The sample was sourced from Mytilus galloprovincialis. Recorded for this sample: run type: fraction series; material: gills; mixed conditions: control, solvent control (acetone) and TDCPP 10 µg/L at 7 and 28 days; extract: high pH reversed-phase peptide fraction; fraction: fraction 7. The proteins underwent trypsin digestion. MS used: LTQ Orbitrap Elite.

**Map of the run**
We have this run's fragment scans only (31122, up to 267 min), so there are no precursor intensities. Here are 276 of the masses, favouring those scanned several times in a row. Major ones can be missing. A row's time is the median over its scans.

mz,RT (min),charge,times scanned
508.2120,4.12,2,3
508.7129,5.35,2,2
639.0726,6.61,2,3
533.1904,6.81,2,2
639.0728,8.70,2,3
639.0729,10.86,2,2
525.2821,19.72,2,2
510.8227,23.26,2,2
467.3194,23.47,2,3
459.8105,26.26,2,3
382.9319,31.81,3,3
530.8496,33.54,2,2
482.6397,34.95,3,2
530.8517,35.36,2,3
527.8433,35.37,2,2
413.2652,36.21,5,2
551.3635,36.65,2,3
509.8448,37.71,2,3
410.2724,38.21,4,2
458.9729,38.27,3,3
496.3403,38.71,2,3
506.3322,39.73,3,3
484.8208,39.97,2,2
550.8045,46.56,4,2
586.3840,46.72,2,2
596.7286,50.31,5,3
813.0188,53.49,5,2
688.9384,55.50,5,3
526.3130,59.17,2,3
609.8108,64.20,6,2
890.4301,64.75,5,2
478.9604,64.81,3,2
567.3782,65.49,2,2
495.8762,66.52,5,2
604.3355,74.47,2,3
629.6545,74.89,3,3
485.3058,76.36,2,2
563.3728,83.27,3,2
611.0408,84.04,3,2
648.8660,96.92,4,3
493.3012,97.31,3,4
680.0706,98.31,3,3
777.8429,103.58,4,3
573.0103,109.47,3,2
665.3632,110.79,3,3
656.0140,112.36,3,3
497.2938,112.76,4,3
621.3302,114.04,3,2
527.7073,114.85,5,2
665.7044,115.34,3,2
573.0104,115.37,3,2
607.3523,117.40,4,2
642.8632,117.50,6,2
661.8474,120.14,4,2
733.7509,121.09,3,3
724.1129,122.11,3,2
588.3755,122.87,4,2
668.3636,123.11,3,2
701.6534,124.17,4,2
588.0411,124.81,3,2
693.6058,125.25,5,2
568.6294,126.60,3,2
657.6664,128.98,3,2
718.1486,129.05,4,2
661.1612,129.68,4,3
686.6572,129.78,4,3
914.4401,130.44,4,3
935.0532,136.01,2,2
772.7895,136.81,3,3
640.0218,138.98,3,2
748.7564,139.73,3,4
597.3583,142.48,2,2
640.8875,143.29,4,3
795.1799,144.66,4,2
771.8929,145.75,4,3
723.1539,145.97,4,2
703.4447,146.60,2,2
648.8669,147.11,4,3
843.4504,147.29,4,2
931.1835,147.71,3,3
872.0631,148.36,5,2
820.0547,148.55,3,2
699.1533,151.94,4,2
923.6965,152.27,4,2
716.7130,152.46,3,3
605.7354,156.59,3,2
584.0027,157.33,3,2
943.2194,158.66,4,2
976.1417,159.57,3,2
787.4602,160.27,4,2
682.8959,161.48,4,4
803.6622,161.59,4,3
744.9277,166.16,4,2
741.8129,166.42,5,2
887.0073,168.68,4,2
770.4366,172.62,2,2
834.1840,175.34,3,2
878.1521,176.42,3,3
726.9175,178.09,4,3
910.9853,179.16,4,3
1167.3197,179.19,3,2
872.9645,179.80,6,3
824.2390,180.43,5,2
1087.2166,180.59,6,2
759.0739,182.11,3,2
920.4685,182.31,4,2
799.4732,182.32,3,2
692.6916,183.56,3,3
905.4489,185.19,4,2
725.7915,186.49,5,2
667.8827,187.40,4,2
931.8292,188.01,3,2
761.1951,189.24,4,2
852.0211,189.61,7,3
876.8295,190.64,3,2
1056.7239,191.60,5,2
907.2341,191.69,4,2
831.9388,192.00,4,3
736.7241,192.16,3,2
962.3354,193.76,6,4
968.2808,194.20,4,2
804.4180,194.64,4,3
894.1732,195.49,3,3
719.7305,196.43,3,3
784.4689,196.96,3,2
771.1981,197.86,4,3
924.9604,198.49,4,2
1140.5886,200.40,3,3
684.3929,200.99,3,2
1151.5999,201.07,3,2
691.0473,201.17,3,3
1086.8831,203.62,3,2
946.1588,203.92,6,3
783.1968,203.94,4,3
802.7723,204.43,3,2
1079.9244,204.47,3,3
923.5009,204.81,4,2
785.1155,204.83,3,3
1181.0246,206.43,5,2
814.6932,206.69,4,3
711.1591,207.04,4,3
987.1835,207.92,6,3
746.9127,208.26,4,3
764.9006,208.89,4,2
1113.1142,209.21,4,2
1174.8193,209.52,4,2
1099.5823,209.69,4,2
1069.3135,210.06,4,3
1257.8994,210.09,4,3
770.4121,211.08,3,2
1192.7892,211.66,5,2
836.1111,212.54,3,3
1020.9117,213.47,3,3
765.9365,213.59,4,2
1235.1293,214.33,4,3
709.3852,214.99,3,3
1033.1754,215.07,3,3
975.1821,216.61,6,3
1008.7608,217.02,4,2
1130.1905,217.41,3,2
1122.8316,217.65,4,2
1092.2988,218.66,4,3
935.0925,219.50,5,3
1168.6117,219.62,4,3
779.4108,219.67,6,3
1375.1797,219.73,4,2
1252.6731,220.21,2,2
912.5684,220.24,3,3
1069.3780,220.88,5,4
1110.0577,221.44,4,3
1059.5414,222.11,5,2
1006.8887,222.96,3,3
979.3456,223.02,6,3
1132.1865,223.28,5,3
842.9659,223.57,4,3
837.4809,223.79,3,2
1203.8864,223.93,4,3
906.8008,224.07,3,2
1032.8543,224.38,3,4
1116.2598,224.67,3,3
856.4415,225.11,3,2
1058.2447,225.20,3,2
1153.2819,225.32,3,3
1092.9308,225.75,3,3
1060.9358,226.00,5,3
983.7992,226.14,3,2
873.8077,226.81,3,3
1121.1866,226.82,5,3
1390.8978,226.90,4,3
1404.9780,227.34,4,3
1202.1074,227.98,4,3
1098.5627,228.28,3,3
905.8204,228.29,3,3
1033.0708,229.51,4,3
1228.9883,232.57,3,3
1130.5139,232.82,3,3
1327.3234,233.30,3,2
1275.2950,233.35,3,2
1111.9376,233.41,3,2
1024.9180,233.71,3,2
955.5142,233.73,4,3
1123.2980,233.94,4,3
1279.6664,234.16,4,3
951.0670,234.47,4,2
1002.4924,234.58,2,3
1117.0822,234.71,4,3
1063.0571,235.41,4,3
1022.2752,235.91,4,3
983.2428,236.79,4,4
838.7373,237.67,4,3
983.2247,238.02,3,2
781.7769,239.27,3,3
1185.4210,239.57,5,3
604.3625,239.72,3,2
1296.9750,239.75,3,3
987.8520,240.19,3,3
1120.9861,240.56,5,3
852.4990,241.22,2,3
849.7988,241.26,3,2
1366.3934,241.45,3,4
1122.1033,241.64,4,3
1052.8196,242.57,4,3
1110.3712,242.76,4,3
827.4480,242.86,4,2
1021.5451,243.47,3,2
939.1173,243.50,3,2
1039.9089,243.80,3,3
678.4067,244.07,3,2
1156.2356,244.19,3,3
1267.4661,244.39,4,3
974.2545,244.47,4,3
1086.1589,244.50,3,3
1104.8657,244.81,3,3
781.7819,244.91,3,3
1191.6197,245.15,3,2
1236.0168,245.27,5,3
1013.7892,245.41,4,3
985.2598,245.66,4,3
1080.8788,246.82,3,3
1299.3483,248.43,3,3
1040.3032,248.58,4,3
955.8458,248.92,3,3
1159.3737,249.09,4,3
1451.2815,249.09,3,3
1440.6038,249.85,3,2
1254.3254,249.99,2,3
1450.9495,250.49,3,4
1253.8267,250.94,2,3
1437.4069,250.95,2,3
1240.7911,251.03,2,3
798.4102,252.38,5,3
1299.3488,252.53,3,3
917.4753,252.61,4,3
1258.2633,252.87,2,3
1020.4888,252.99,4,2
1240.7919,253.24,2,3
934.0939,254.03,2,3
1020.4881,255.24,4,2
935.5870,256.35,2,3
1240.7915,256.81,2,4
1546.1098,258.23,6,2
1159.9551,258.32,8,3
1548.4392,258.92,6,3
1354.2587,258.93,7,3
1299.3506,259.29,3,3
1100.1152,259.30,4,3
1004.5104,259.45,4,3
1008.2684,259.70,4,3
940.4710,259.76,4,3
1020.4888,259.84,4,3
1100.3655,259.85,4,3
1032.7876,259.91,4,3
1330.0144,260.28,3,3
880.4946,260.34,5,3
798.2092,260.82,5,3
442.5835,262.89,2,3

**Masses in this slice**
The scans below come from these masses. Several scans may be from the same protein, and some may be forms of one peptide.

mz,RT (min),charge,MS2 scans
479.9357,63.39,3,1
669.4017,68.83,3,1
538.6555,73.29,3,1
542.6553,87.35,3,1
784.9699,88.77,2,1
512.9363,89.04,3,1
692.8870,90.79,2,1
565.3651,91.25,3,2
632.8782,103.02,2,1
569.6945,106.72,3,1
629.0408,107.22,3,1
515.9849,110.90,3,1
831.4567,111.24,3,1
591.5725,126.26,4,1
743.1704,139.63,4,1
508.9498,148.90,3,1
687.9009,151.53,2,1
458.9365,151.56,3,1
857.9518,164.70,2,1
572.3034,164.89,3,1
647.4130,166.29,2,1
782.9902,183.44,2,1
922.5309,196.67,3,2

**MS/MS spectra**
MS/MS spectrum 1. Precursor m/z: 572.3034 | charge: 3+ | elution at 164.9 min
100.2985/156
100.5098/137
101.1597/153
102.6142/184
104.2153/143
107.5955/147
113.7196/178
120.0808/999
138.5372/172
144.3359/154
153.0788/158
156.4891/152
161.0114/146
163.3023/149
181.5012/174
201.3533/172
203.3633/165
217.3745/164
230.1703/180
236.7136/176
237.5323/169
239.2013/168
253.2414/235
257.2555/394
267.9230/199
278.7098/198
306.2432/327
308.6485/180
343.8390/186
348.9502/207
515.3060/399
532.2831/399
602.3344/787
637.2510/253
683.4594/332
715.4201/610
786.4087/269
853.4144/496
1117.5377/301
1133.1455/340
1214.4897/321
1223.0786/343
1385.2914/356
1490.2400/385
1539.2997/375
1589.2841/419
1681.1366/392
Ion assignments:
y_6	532.2831
y_9	853.4144
b_3	515.3060
b_4	602.3344
b_5	715.4201
imm F	120.0808
whole tag	230.1703
Proposed sequence: (tmt)-VDASIFSSFSGAAAR
Assignment confidence: 90%

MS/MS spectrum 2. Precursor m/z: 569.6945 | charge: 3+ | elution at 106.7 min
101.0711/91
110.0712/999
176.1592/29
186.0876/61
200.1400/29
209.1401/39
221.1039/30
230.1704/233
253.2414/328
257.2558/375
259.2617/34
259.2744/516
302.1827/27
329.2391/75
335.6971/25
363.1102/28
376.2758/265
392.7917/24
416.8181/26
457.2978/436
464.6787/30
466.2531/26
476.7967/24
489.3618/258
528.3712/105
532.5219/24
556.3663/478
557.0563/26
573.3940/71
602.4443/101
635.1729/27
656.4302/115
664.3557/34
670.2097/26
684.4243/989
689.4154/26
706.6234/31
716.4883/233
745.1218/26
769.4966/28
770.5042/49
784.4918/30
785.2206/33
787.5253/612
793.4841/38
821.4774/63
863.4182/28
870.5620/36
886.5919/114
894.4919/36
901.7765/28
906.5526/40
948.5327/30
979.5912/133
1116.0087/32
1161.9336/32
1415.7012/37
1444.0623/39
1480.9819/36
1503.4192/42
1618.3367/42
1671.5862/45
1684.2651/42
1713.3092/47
Ion assignments:
y_1	376.2758
y_2	489.3618
y_3	602.4443
y_4	716.4883
y_5	787.5253
y_6	886.5919
b_1	329.2391
b_2	457.2978
b_3	556.3663
b_4	684.4243
b_5	821.4774
y_5-17	770.5042
a_3	528.3712
a_4	656.4302
a_5	793.4841
AN internal	186.0876
imm Q	101.0711
imm H	110.0712
whole tag	230.1704
Proposed sequence: (tmt)-VQVQHVANLIK(tmt)
Assignment confidence: 99%

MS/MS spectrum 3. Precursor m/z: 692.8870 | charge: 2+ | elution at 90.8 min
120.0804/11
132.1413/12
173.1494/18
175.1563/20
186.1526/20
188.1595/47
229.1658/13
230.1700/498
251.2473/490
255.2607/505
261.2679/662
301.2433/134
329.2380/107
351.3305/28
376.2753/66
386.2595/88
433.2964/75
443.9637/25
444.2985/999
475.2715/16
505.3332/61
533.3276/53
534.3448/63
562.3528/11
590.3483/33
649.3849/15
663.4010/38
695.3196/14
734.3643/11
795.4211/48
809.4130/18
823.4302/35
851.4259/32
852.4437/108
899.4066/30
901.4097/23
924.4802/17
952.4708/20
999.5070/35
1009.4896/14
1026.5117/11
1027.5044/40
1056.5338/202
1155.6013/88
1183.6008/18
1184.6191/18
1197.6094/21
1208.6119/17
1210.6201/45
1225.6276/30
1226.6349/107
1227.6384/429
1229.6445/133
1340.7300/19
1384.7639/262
Ion assignments:
y_1	376.2753
y_2	433.2964
y_3	534.3448
y_5	795.4211
y_6	852.4437
y_7	999.5070
y_8	1056.5338
b_1	329.2380
b_2	386.2595
b_3	533.3276
b_4	590.3483
b_6	851.4259
b_7	952.4708
b_8	1009.4896
a_1	301.2433
a_3	505.3332
a_4	562.3528
a_6	823.4302
a_7	924.4802
parent	1384.7639
imm F	120.0804
whole tag	230.1700
Proposed sequence: (tmt)-VGFGTC(cam)TGK(tmt)
Assignment confidence: 99%

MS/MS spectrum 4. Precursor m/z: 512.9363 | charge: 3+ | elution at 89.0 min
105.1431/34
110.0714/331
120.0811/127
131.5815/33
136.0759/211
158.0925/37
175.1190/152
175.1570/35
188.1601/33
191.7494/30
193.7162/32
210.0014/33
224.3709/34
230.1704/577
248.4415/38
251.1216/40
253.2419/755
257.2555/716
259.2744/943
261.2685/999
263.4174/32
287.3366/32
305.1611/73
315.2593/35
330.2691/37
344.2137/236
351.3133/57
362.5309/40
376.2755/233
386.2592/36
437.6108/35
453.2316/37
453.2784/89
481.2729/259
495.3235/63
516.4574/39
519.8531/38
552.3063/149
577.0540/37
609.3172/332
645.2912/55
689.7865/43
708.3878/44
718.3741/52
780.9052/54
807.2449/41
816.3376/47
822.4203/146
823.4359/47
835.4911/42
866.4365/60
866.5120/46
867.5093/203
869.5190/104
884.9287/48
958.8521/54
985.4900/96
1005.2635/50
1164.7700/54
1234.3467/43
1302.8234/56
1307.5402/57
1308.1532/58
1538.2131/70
Ion assignments:
y_1	175.1190
y_3	453.2316
y_5	609.3172
y_5^2	305.1611
y_6	708.3878
y_7	822.4203
b_1	344.2137
b_2	481.2729
b_3	552.3063
b_7	985.4900
y_1-17	158.0925
a_2	453.2784
imm H	110.0714
imm F	120.0811
imm Y	136.0759
whole tag	230.1704
Proposed sequence: (tmt)-NHAYNVGVMFR
Assignment confidence: 99%

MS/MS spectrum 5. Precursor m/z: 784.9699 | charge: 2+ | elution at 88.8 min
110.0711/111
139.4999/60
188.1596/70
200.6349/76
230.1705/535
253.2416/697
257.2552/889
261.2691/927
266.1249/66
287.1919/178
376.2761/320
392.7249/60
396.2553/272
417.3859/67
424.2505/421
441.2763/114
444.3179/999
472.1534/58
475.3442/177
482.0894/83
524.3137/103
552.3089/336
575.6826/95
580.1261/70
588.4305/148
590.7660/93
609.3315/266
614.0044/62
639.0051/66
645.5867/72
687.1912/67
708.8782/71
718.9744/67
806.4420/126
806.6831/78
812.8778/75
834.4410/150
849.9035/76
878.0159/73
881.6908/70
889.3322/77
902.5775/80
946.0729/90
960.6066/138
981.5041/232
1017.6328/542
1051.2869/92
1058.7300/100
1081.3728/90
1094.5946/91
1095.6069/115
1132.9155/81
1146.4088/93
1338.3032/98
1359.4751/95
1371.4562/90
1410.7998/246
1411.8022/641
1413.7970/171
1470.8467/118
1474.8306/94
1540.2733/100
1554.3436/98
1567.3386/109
Ion assignments:
y_1	376.2761
y_2	475.3442
y_3	588.4305
y_7	960.6066
y_8	1017.6328
b_1	287.1919
b_2	424.2505
b_3	552.3089
b_4	609.3315
b_7	834.4410
b_8	981.5041
b_9	1094.5946
a_2	396.2553
a_3	524.3137
a_7	806.4420
imm H	110.0711
whole tag	230.1705
b_9+i	1095.6069
Proposed sequence: (tmt)-GHQGPGAFLVK(tmt)
Assignment confidence: 99%

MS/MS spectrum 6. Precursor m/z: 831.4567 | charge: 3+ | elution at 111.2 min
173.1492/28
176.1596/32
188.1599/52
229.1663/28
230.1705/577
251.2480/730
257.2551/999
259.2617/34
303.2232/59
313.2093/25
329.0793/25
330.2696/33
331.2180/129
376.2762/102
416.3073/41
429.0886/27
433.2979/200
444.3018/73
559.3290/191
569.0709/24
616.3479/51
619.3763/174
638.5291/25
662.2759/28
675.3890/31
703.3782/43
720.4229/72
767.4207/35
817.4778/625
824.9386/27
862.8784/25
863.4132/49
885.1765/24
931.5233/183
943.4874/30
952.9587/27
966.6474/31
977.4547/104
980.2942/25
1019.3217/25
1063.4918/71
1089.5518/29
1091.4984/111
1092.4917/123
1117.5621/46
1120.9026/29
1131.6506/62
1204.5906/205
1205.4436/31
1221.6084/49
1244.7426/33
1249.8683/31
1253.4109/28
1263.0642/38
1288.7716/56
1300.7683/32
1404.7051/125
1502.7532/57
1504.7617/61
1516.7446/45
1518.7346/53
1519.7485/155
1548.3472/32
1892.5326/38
Ion assignments:
y_1	376.2762
y_2	433.2979
y_3	619.3763
y_4	720.4229
y_5	817.4778
y_6	931.5233
y_7	1288.7716
b_1	331.2180
b_2	444.3018
b_3	559.3290
b_4	616.3479
b_5	703.3782
b_6	863.4132
b_7	977.4547
b_8	1091.4984
b_9	1204.5906
a_1	303.2232
a_2	416.3073
a_5	675.3890
whole tag	230.1705
Proposed sequence: (tmt)-TIDGSC(cam)NNLK(tmt)NPTWGK(tmt)
Assignment confidence: 99%

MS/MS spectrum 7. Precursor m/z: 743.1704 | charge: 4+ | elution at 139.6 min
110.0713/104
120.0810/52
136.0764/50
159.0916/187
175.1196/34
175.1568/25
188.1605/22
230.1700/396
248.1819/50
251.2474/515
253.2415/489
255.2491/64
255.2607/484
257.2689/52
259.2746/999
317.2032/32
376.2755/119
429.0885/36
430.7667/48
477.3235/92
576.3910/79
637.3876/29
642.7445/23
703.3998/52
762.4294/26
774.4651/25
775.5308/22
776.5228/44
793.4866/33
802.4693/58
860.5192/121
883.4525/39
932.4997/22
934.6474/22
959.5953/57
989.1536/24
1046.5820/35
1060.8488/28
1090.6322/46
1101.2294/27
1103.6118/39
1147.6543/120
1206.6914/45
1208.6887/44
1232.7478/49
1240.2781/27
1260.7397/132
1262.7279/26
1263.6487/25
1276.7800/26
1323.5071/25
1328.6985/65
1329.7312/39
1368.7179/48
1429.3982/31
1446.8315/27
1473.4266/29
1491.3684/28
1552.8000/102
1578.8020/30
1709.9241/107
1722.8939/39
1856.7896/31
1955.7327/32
Ion assignments:
y_1	376.2755
y_2	477.3235
y_3	576.3910
y_7	1276.7800
y_9^2	762.4294
y_10	1709.9241
b_1	317.2032
b_4	860.5192
b_4^2	430.7667
b_5	959.5953
b_6	1090.6322
b_7	1147.6543
b_8	1260.7397
b_9	1446.8315
y_14-18^2	1046.5820
a_8	1232.7478
imm W	159.0916
whole tag	230.1700
Proposed sequence: (tmt)-SK(tmt)ADVMGIWC(cam)SDEVK(tmt)VTK(tmt)
Assignment confidence: 99%

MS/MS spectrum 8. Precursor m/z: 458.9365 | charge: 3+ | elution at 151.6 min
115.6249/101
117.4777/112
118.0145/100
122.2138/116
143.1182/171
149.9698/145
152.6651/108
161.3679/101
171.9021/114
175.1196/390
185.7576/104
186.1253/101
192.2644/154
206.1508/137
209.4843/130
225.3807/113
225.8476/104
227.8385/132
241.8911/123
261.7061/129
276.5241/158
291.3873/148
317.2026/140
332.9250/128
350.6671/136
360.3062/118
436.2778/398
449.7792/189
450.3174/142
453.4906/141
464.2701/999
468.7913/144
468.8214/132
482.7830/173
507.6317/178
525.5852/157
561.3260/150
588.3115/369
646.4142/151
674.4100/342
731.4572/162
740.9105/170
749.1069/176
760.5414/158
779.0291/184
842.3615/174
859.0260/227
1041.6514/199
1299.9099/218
Ion assignments:
y_1	175.1196
y_5	588.3115
b_1	317.2026
b_2	464.2701
b_3	561.3260
b_4	674.4100
a_2	436.2778
a_4	646.4142
Proposed sequence: (tmt)-SFPLLEAVNR
Assignment confidence: 99%

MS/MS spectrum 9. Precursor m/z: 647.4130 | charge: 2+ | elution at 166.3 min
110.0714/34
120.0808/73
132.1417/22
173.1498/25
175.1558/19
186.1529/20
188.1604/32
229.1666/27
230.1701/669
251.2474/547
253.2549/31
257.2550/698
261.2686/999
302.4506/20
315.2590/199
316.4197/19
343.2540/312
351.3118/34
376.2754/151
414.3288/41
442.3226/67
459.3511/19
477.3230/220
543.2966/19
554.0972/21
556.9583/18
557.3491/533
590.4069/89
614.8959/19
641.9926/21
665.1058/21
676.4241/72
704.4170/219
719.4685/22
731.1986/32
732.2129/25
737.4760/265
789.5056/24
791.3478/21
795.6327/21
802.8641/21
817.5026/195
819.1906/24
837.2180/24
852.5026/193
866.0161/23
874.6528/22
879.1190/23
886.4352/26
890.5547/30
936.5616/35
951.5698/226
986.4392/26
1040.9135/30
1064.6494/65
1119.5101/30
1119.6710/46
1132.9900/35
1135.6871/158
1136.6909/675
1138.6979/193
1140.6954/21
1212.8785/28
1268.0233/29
Ion assignments:
y_1	376.2754
y_2	477.3230
y_3	590.4069
y_4	737.4760
y_5	852.5026
y_6	951.5698
b_1	343.2540
b_2	442.3226
b_3	557.3491
b_4	704.4170
b_5	817.5026
y_4-18	719.4685
a_1	315.2590
a_2	414.3288
a_4	676.4241
a_5	789.5056
imm F	120.0808
whole tag	230.1701
Proposed sequence: (tmt)-LVDFLTK(tmt)
Assignment confidence: 99%

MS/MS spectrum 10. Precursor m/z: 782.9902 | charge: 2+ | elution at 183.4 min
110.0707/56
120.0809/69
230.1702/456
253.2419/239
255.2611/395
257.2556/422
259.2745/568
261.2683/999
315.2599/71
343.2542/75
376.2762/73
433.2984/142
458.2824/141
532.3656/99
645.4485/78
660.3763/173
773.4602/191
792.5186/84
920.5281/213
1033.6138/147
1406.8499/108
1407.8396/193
Ion assignments:
y_1	376.2762
y_2	433.2984
y_3	532.3656
y_4	645.4485
y_5	792.5186
b_1	343.2542
b_2	458.2824
b_4	660.3763
b_5	773.4602
b_6	920.5281
b_7	1033.6138
a_1	315.2599
imm F	120.0809
whole tag	230.1702
Proposed sequence: (tmt)-IDTTLFLVGK(tmt)
Assignment confidence: 99%

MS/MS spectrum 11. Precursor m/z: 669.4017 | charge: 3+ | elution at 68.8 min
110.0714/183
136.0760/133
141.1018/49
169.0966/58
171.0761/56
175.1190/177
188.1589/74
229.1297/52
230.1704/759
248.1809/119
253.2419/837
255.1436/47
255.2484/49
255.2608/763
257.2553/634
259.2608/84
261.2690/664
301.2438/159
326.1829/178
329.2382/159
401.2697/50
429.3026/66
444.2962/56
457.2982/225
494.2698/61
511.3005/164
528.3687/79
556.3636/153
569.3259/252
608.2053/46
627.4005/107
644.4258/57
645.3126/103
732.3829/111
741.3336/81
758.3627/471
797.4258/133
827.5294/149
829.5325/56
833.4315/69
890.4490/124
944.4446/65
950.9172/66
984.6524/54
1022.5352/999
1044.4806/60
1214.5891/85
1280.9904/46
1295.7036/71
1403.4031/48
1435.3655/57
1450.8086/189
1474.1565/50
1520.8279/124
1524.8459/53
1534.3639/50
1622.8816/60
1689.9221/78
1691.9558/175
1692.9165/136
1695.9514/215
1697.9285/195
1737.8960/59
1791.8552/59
Ion assignments:
y_1	175.1190
y_5	511.3005
y_8	797.4258
y_10	1022.5352
b_1	329.2382
b_2	457.2982
b_3	556.3636
b_4	627.4005
b_5	984.6524
y_2-17	229.1297
y_3-17	326.1829
y_5-17	494.2698
a_1	301.2438
a_2	429.3026
a_3	528.3687
whole tag	230.1704
Proposed sequence: (tmt)-VQVAK(tmt)PQQSAPAPAR
Assignment confidence: 99%

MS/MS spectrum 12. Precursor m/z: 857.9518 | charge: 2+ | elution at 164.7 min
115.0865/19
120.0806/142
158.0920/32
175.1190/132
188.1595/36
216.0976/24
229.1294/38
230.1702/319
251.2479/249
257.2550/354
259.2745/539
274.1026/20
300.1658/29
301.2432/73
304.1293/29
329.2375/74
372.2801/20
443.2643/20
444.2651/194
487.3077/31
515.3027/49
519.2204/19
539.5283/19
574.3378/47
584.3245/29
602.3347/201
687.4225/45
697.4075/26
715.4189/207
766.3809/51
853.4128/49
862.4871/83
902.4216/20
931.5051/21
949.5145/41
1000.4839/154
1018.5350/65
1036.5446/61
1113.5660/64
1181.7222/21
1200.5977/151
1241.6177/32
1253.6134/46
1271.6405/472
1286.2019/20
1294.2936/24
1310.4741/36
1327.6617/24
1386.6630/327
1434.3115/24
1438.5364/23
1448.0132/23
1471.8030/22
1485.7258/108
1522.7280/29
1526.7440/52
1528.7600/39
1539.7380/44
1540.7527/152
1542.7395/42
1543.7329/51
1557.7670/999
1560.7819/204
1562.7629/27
Same neutral mass as scan 1, in a different charge state and at about the same time. Shared peaks include that scan's b_3, b_4, b_5 and y_9.
Ion assignments:
y_1	175.1190
y_8	766.3809
y_9	853.4128
y_10	1000.4839
y_11	1113.5660
y_12	1200.5977
y_13	1271.6405
y_14	1386.6630
b_1	329.2375
b_2	444.2651
b_3	515.3027
b_4	602.3347
b_5	715.4189
b_6	862.4871
b_7	949.5145
b_8	1036.5446
b_11	1327.6617
y_1-17	158.0920
y_2-17	229.1294
y_3-17	300.1658
y_13-18	1253.6134
b_4-18	584.3245
b_5-18	697.4075
b_7-18	931.5051
b_8-18	1018.5350
a_1	301.2432
a_3	487.3077
a_4	574.3378
a_5	687.4225
SGA internal	216.0976
DAS internal	274.1026
imm F	120.0806
whole tag	230.1702
Proposed sequence: (tmt)-VDASIFSSFSGAAAR
Assignment confidence: 99%

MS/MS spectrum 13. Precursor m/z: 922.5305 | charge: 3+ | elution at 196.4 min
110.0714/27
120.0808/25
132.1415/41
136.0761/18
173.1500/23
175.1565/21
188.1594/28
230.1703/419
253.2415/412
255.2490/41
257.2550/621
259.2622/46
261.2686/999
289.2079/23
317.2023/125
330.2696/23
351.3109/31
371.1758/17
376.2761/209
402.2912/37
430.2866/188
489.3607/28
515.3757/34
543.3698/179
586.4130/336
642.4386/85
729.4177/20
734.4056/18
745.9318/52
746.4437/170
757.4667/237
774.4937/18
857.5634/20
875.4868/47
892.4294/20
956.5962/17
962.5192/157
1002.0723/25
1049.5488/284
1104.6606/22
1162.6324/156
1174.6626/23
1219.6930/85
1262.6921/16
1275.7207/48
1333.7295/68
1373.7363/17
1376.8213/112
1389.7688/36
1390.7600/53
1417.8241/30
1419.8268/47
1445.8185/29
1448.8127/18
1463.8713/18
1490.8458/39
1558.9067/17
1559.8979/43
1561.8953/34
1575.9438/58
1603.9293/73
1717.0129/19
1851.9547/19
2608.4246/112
Ion assignments:
y_1	376.2761
y_2	489.3607
y_3	586.4130
y_4	746.4437
y_5	875.4868
y_6	962.5192
y_7	1049.5488
y_8	1162.6324
y_9	1275.7207
y_10	1389.7688
b_1	317.2023
b_2	430.2866
b_3	543.3698
b_4	642.4386
b_5	757.4667
b_8	1376.8213
b_9^2	745.9318
y_4-17	729.4177
a_1	289.2079
a_2	402.2912
a_3	515.3757
C(cam)PL internal	371.1758
K(tmt)FDN internal	734.4056
imm F	120.0808
whole tag	230.1703
Proposed sequence: (tmt)-SLIVDK(tmt)FDNLISSEC(cam)PLK(tmt)
Assignment confidence: 99%

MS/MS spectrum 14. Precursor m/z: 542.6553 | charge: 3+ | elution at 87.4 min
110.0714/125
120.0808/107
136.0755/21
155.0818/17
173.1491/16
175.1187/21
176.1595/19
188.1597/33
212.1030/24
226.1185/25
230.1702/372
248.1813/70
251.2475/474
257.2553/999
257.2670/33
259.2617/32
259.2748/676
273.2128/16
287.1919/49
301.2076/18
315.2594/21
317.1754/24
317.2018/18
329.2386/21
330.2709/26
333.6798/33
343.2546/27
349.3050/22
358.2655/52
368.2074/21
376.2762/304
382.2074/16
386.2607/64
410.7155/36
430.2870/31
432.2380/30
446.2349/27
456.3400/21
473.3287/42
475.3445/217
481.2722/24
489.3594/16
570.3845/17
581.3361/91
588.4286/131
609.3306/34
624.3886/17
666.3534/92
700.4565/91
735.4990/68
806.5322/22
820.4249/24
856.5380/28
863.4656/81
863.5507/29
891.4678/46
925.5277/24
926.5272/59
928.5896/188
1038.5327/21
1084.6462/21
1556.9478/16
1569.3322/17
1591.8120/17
Compared with scan 5, the neutral mass is about 57.02 Da heavier. The peaks in common include that scan's b_1, y_1, y_2 and y_3. Shifted by that mass: scan 5's b_2 to 481.2722, b_3 to 609.3306, b_4 to 666.3534, b_7 to 891.4678, b_8 to 1038.5327.
Ion assignments:
y_1	376.2762
y_2	475.3445
y_3	588.4286
y_4	735.4990
y_5	806.5322
y_6	863.5507
b_1	287.1919
b_2	481.2722
b_3	609.3306
b_4	666.3534
b_4^2	333.6798
b_5^2	382.2074
b_6	820.4249
b_6^2	410.7155
b_7	891.4678
b_7^2	446.2349
b_8	1038.5327
y_1-18	358.2655
a_3	581.3361
a_7	863.4656
GPG internal	212.1030
PGA internal	226.1185
imm H	110.0714
imm F	120.0808
whole tag	230.1702
Proposed sequence: (tmt)-GH(cam)QGPGAFLVK(tmt)
Assignment confidence: 90%

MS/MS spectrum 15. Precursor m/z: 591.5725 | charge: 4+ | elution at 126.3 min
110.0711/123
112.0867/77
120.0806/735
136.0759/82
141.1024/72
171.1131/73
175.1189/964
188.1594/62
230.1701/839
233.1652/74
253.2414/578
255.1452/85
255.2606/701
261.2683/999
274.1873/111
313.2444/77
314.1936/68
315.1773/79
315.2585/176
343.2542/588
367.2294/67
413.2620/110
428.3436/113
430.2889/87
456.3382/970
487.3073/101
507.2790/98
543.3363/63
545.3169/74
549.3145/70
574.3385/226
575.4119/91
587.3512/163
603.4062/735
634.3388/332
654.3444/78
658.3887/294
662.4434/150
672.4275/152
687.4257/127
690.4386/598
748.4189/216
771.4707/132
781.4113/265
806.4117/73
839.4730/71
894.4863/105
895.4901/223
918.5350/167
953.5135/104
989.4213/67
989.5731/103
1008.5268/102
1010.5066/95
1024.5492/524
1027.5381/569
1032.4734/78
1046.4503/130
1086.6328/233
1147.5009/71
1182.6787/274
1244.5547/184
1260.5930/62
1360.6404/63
Ion assignments:
y_1	175.1189
y_3	430.2889
y_4	545.3169
b_1	343.2542
b_2	456.3382
b_3	603.4062
b_4	690.4386
y_2-17	314.1936
y_3-17	413.2620
b_4-18	672.4275
a_1	315.2585
a_2	428.3436
a_3	575.4119
a_4	662.4434
imm R-17	112.0867
imm F	120.0806
imm Y	136.0759
whole tag	230.1701
Proposed sequence: (tmt)-LIFSPTGPLNRDYDDVRR
Assignment confidence: 90%

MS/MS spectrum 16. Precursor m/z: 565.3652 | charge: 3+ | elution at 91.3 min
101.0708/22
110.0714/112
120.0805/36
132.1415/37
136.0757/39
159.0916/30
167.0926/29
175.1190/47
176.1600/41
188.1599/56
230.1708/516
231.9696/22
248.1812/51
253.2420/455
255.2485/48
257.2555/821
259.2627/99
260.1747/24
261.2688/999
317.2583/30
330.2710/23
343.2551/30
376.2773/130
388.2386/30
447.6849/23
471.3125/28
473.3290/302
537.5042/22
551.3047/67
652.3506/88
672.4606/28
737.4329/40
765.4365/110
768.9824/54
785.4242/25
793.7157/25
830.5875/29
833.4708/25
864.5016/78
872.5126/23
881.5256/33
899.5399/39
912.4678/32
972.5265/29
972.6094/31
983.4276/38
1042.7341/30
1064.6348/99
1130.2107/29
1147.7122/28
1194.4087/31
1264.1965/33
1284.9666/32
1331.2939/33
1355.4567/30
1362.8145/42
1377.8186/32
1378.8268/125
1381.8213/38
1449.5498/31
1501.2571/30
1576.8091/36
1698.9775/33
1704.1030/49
Ion assignments:
y_1	376.2773
y_2	473.3290
y_3	830.5875
y_5	1042.7341
b_2	388.2386
b_3	551.3047
b_4	652.3506
b_5	765.4365
b_6	864.5016
imm Y	136.0757
whole tag	230.1708
Proposed sequence: (tmt)-GTYTLVK(tmt)PK(tmt)
Assignment confidence: 99%

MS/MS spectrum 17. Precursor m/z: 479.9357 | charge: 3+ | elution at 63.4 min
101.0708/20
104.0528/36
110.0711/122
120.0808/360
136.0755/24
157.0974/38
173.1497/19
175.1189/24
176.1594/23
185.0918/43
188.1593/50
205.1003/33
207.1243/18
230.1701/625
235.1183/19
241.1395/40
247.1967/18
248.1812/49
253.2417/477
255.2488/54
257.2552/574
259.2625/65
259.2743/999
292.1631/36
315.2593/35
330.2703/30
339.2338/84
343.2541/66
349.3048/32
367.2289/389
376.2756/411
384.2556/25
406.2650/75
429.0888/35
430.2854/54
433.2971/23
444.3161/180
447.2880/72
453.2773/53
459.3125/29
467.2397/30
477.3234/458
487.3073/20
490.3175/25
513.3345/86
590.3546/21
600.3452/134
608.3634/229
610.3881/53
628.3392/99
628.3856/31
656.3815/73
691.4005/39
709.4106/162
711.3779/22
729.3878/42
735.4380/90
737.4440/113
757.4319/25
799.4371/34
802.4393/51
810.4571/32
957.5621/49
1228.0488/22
Ion assignments:
y_1	376.2756
y_2	477.3234
y_3	608.3634
y_4	709.4106
y_5	810.4571
b_1	367.2289
b_2^2	241.1395
b_3	628.3392
b_4	729.3878
y_2-18	459.3125
y_3-18	590.3546
y_4-18	691.4005
b_4-18	711.3779
a_1	339.2338
a_2	453.2773
a_3	600.3452
imm M	104.0528
imm H	110.0711
imm F	120.0808
whole tag	230.1701
Proposed sequence: (tmt)-HNFTTMTK(tmt)
Assignment confidence: 99%

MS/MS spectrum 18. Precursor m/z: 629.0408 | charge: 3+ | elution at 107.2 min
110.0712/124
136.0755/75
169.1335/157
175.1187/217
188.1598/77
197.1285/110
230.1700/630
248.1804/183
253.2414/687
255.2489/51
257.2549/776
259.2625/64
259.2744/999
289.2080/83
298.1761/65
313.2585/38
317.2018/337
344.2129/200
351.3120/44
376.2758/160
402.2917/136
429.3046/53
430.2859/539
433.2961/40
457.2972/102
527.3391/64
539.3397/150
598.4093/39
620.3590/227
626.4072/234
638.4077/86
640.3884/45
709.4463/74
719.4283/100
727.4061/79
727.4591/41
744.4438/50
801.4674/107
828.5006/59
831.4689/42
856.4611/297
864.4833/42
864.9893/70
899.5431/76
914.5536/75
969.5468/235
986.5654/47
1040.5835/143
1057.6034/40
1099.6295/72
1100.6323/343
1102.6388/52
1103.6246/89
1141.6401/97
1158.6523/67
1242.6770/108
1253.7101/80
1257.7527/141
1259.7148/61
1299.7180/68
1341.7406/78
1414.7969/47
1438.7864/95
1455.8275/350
Ion assignments:
y_1	175.1187
y_7	744.4438
y_9	986.5654
y_10	1057.6034
y_11	1158.6523
y_12	1259.7148
y_14	1455.8275
b_1	317.2018
b_2	430.2859
b_3	527.3391
b_4	626.4072
b_5	727.4591
b_6	828.5006
b_7	899.5431
y_6-17	640.3884
y_8-17	856.4611
y_9-17	969.5468
y_10-17	1040.5835
y_11-17	1141.6401
y_12-17	1242.6770
y_13-17	1341.7406
y_14-17	1438.7864
b_5-18	709.4463
a_1	289.2080
a_2	402.2917
a_4	598.4093
PVT internal	298.1761
whole tag	230.1700
Proposed sequence: (tmt)-SIPVTTAIESGRVVAR
Assignment confidence: 99%

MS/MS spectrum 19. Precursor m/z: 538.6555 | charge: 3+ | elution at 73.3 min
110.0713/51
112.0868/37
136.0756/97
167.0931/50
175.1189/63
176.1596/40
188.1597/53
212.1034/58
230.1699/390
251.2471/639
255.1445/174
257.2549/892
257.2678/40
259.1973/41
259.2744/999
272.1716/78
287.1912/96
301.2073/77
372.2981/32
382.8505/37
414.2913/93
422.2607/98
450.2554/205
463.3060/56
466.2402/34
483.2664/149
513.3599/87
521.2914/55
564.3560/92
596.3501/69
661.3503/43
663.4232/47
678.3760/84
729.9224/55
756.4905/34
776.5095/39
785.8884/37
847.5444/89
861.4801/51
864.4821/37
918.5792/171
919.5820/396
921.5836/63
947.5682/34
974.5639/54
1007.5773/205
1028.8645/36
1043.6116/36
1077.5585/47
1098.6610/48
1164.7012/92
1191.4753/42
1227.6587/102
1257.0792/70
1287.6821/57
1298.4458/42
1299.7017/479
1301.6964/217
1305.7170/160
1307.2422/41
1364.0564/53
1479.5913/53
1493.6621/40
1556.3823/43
Ion assignments:
y_1	175.1189
y_2	272.1716
y_4	483.2664
y_5	596.3501
y_8	1164.7012
b_1	287.1912
b_2	450.2554
b_4	661.3503
y_2-17	255.1445
y_4-17	466.2402
a_1	259.1973
a_2	422.2607
imm R-17	112.0868
imm Y	136.0756
whole tag	230.1699
Proposed sequence: (tmt)-GYPNK(tmt)LPNPR
Assignment confidence: 99%

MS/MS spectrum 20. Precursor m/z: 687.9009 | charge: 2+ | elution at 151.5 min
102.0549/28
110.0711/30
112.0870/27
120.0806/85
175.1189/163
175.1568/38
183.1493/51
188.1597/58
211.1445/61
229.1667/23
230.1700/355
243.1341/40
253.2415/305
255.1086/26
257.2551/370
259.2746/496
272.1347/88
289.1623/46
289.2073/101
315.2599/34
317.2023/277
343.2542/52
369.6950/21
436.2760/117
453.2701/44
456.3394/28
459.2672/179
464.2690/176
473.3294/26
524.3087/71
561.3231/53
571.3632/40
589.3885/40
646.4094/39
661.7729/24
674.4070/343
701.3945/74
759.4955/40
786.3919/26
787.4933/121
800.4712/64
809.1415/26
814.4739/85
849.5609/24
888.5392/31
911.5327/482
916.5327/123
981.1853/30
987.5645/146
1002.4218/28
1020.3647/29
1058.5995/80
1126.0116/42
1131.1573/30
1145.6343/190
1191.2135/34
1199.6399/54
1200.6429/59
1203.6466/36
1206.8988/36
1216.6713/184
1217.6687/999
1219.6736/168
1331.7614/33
Same neutral mass as scan 8, in a different charge state and at about the same time. The peaks in common include that scan's b_1, b_2, b_3, b_4 and y_1.
Ion assignments:
y_1	175.1189
y_2	289.1623
y_4	459.2672
y_6	701.3945
y_7	814.4739
y_8	911.5327
y_9	1058.5995
b_1	317.2023
b_2	464.2690
b_3	561.3231
b_4	674.4070
b_5	787.4933
b_6	916.5327
b_7	987.5645
y_2-17	272.1347
a_1	289.2073
a_2	436.2760
a_4	646.4094
a_5	759.4955
a_6	888.5392
PLLE internal	453.2701
PLLEA internal	524.3087
imm E	102.0549
imm R-17	112.0870
imm F	120.0806
whole tag	230.1700
Proposed sequence: (tmt)-SFPLLEAVNR
Assignment confidence: 99%

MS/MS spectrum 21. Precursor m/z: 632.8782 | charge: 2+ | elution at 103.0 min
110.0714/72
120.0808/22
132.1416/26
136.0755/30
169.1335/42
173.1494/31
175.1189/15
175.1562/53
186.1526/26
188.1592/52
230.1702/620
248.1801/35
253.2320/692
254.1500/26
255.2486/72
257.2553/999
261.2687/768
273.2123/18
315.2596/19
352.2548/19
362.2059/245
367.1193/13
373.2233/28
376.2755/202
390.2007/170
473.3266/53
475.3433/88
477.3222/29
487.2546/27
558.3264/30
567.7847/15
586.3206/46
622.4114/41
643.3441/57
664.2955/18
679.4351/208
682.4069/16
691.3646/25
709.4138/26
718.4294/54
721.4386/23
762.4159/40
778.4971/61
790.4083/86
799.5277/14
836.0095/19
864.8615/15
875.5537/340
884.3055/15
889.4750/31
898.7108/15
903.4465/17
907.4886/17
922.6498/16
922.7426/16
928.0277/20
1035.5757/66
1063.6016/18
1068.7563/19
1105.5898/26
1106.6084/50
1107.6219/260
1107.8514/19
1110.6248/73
Ion assignments:
y_1	376.2755
y_2	475.3433
y_3	622.4114
y_4	679.4351
y_5	778.4971
y_6	875.5537
b_1	390.2007
b_2	487.2546
b_3	586.3206
b_4	643.3441
b_5	790.4083
b_6	889.4750
a_1	362.2059
a_3	558.3264
a_5	762.4159
PVG internal	254.1500
imm F	120.0808
whole tag	230.1702
Proposed sequence: (tmt)-C(cam)PVGFVK(tmt)
Assignment confidence: 99%

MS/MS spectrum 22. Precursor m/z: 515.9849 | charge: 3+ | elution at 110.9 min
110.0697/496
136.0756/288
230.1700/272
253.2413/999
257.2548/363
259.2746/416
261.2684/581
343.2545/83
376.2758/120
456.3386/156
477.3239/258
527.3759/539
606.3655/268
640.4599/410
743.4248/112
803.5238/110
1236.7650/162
Ion assignments:
y_1	376.2758
y_2	477.3239
y_3	606.3655
y_4	743.4248
b_1	343.2545
b_2	456.3386
b_3	527.3759
b_4	640.4599
b_5	803.5238
imm H	110.0697
imm Y	136.0756
whole tag	230.1700
Proposed sequence: (tmt)-LIALYHETK(tmt)
Assignment confidence: 99%

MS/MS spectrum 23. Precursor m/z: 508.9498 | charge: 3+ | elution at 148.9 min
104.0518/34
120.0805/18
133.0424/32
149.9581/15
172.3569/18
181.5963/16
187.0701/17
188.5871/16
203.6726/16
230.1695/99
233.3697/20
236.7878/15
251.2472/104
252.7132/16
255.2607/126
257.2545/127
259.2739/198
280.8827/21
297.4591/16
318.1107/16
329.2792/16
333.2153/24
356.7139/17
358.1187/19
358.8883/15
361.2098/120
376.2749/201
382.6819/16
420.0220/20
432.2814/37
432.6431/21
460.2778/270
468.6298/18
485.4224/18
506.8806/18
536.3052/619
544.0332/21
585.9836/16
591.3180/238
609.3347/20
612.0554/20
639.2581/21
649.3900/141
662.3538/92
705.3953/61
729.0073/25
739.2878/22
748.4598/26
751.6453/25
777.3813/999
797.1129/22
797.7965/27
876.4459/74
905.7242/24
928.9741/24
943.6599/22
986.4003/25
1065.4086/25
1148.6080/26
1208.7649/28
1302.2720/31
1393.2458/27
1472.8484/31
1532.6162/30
Ion assignments:
y_1	376.2749
y_2	536.3052
y_3	649.3900
y_4	748.4598
b_1	361.2098
b_2	460.2778
b_3	591.3180
b_4	662.3538
b_5	777.3813
b_6	876.4459
a_1	333.2153
a_2	432.2814
AD internal	187.0701
MAD internal	318.1107
imm M	104.0518
imm C(cam)	133.0424
whole tag	230.1695
Proposed sequence: (tmt)-MVMADVLC(cam)K(tmt)
Assignment confidence: 99%

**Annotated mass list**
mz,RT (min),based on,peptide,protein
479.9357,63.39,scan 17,(tmt)-HNFTTMTK(tmt),Calcium binding protein 39 (A0A8B6E768)
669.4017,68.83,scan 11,(tmt)-VQVAK(tmt)PQQSAPAPAR,PDZ domain-containing protein (A0A8B6DX56)
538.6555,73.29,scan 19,(tmt)-GYPNK(tmt)LPNPR,Peroxidase (A0A8B6GSJ9)
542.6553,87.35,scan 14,(tmt)-GH(cam)QGPGAFLVK(tmt),Leucyl aminopeptidase (A0A8B6EFR5)
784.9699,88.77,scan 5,(tmt)-GHQGPGAFLVK(tmt),Leucyl aminopeptidase (A0A8B6EFR5)
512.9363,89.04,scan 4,(tmt)-NHAYNVGVMFR,Fumarylacetoacetase (A0A8B6HBA9)
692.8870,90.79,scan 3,(tmt)-VGFGTC(cam)TGK(tmt),Fumarylacetoacetase (A0A8B6HBA9)
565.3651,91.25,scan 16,(tmt)-GTYTLVK(tmt)PK(tmt),a variant or close relative of apelB
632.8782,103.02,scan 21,(tmt)-C(cam)PVGFVK(tmt),C2H2-type domain-containing protein (A0A8B6G865)
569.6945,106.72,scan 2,(tmt)-VQVQHVANLIK(tmt),26S proteasome regulatory subunit N6 (A0A8B6CCJ8)
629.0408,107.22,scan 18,(tmt)-SIPVTTAIESGRVVAR,Leucyl aminopeptidase (A0A8B6EFR5)
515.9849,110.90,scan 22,(tmt)-LIALYHETK(tmt),26S proteasome regulatory subunit N6 (A0A8B6CCJ8)
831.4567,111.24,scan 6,(tmt)-TIDGSC(cam)NNLK(tmt)NPTWGK(tmt),Peroxidase (A0A8B6GSJ9)
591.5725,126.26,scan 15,(tmt)-LIFSPTGPLNRDYDDVRR,Leucyl aminopeptidase (A0A8B6EFR5)
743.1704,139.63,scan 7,(tmt)-SK(tmt)ADVMGIWC(cam)SDEVK(tmt)VTK(tmt),Leucyl aminopeptidase (A0A8B6EFR5)
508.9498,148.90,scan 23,(tmt)-MVMADVLC(cam)K(tmt),Leucyl aminopeptidase (A0A8B6EFR5)
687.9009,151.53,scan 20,(tmt)-SFPLLEAVNR,Leucyl aminopeptidase (A0A8B6EFR5)
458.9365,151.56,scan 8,(tmt)-SFPLLEAVNR,Leucyl aminopeptidase (A0A8B6EFR5)
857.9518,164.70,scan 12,(tmt)-VDASIFSSFSGAAAR,Peroxidase (A0A8B6GSJ9)
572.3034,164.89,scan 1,(tmt)-VDASIFSSFSGAAAR,Peroxidase (A0A8B6GSJ9)
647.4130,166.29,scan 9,(tmt)-LVDFLTK(tmt),Calcium binding protein 39 (A0A8B6E768)
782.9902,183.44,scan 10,(tmt)-IDTTLFLVGK(tmt),Leucyl aminopeptidase (A0A8B6EFR5)
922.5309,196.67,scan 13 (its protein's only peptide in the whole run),(tmt)-SLIVDK(tmt)FDNLISSEC(cam)PLK(tmt),Uncharacterized protein (A0A8B6CXK0) (rests on one peptide)

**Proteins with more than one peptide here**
- Scans 1, 6, 12 and 19: 3 peptides of Peroxidase (MGAL_10B059459, A0A8B6GSJ9). These scans cover residues 40-55, 83-92 and 341-355 of its 611 residues.
- Scans 2 and 22: 2 peptides of 26S proteasome regulatory subunit N6 (MGAL_10B067305, A0A8B6CCJ8). These scans cover residues 129-137 and 341-351 of its 418 residues.
- Scans 3 and 4: 2 peptides of Fumarylacetoacetase (MGAL_10B012253, A0A8B6HBA9). These scans cover residues 132-142 and 408-416 of its 424 residues.
- Scans 5, 7, 8, 10, 14, 15, 18, 20 and 23: 7 peptides of Leucyl aminopeptidase (MGAL_10B063438, A0A8B6EFR5). These scans cover residues 72-89, 150-183, 225-234, 257-266, 354-362 and 458-468 of its 518 residues.
- Scans 9 and 17: 2 peptides of Calcium binding protein 39 (MGAL_10B079328, A0A8B6E768). These scans cover residues 240-247 and 301-307 of its 338 residues.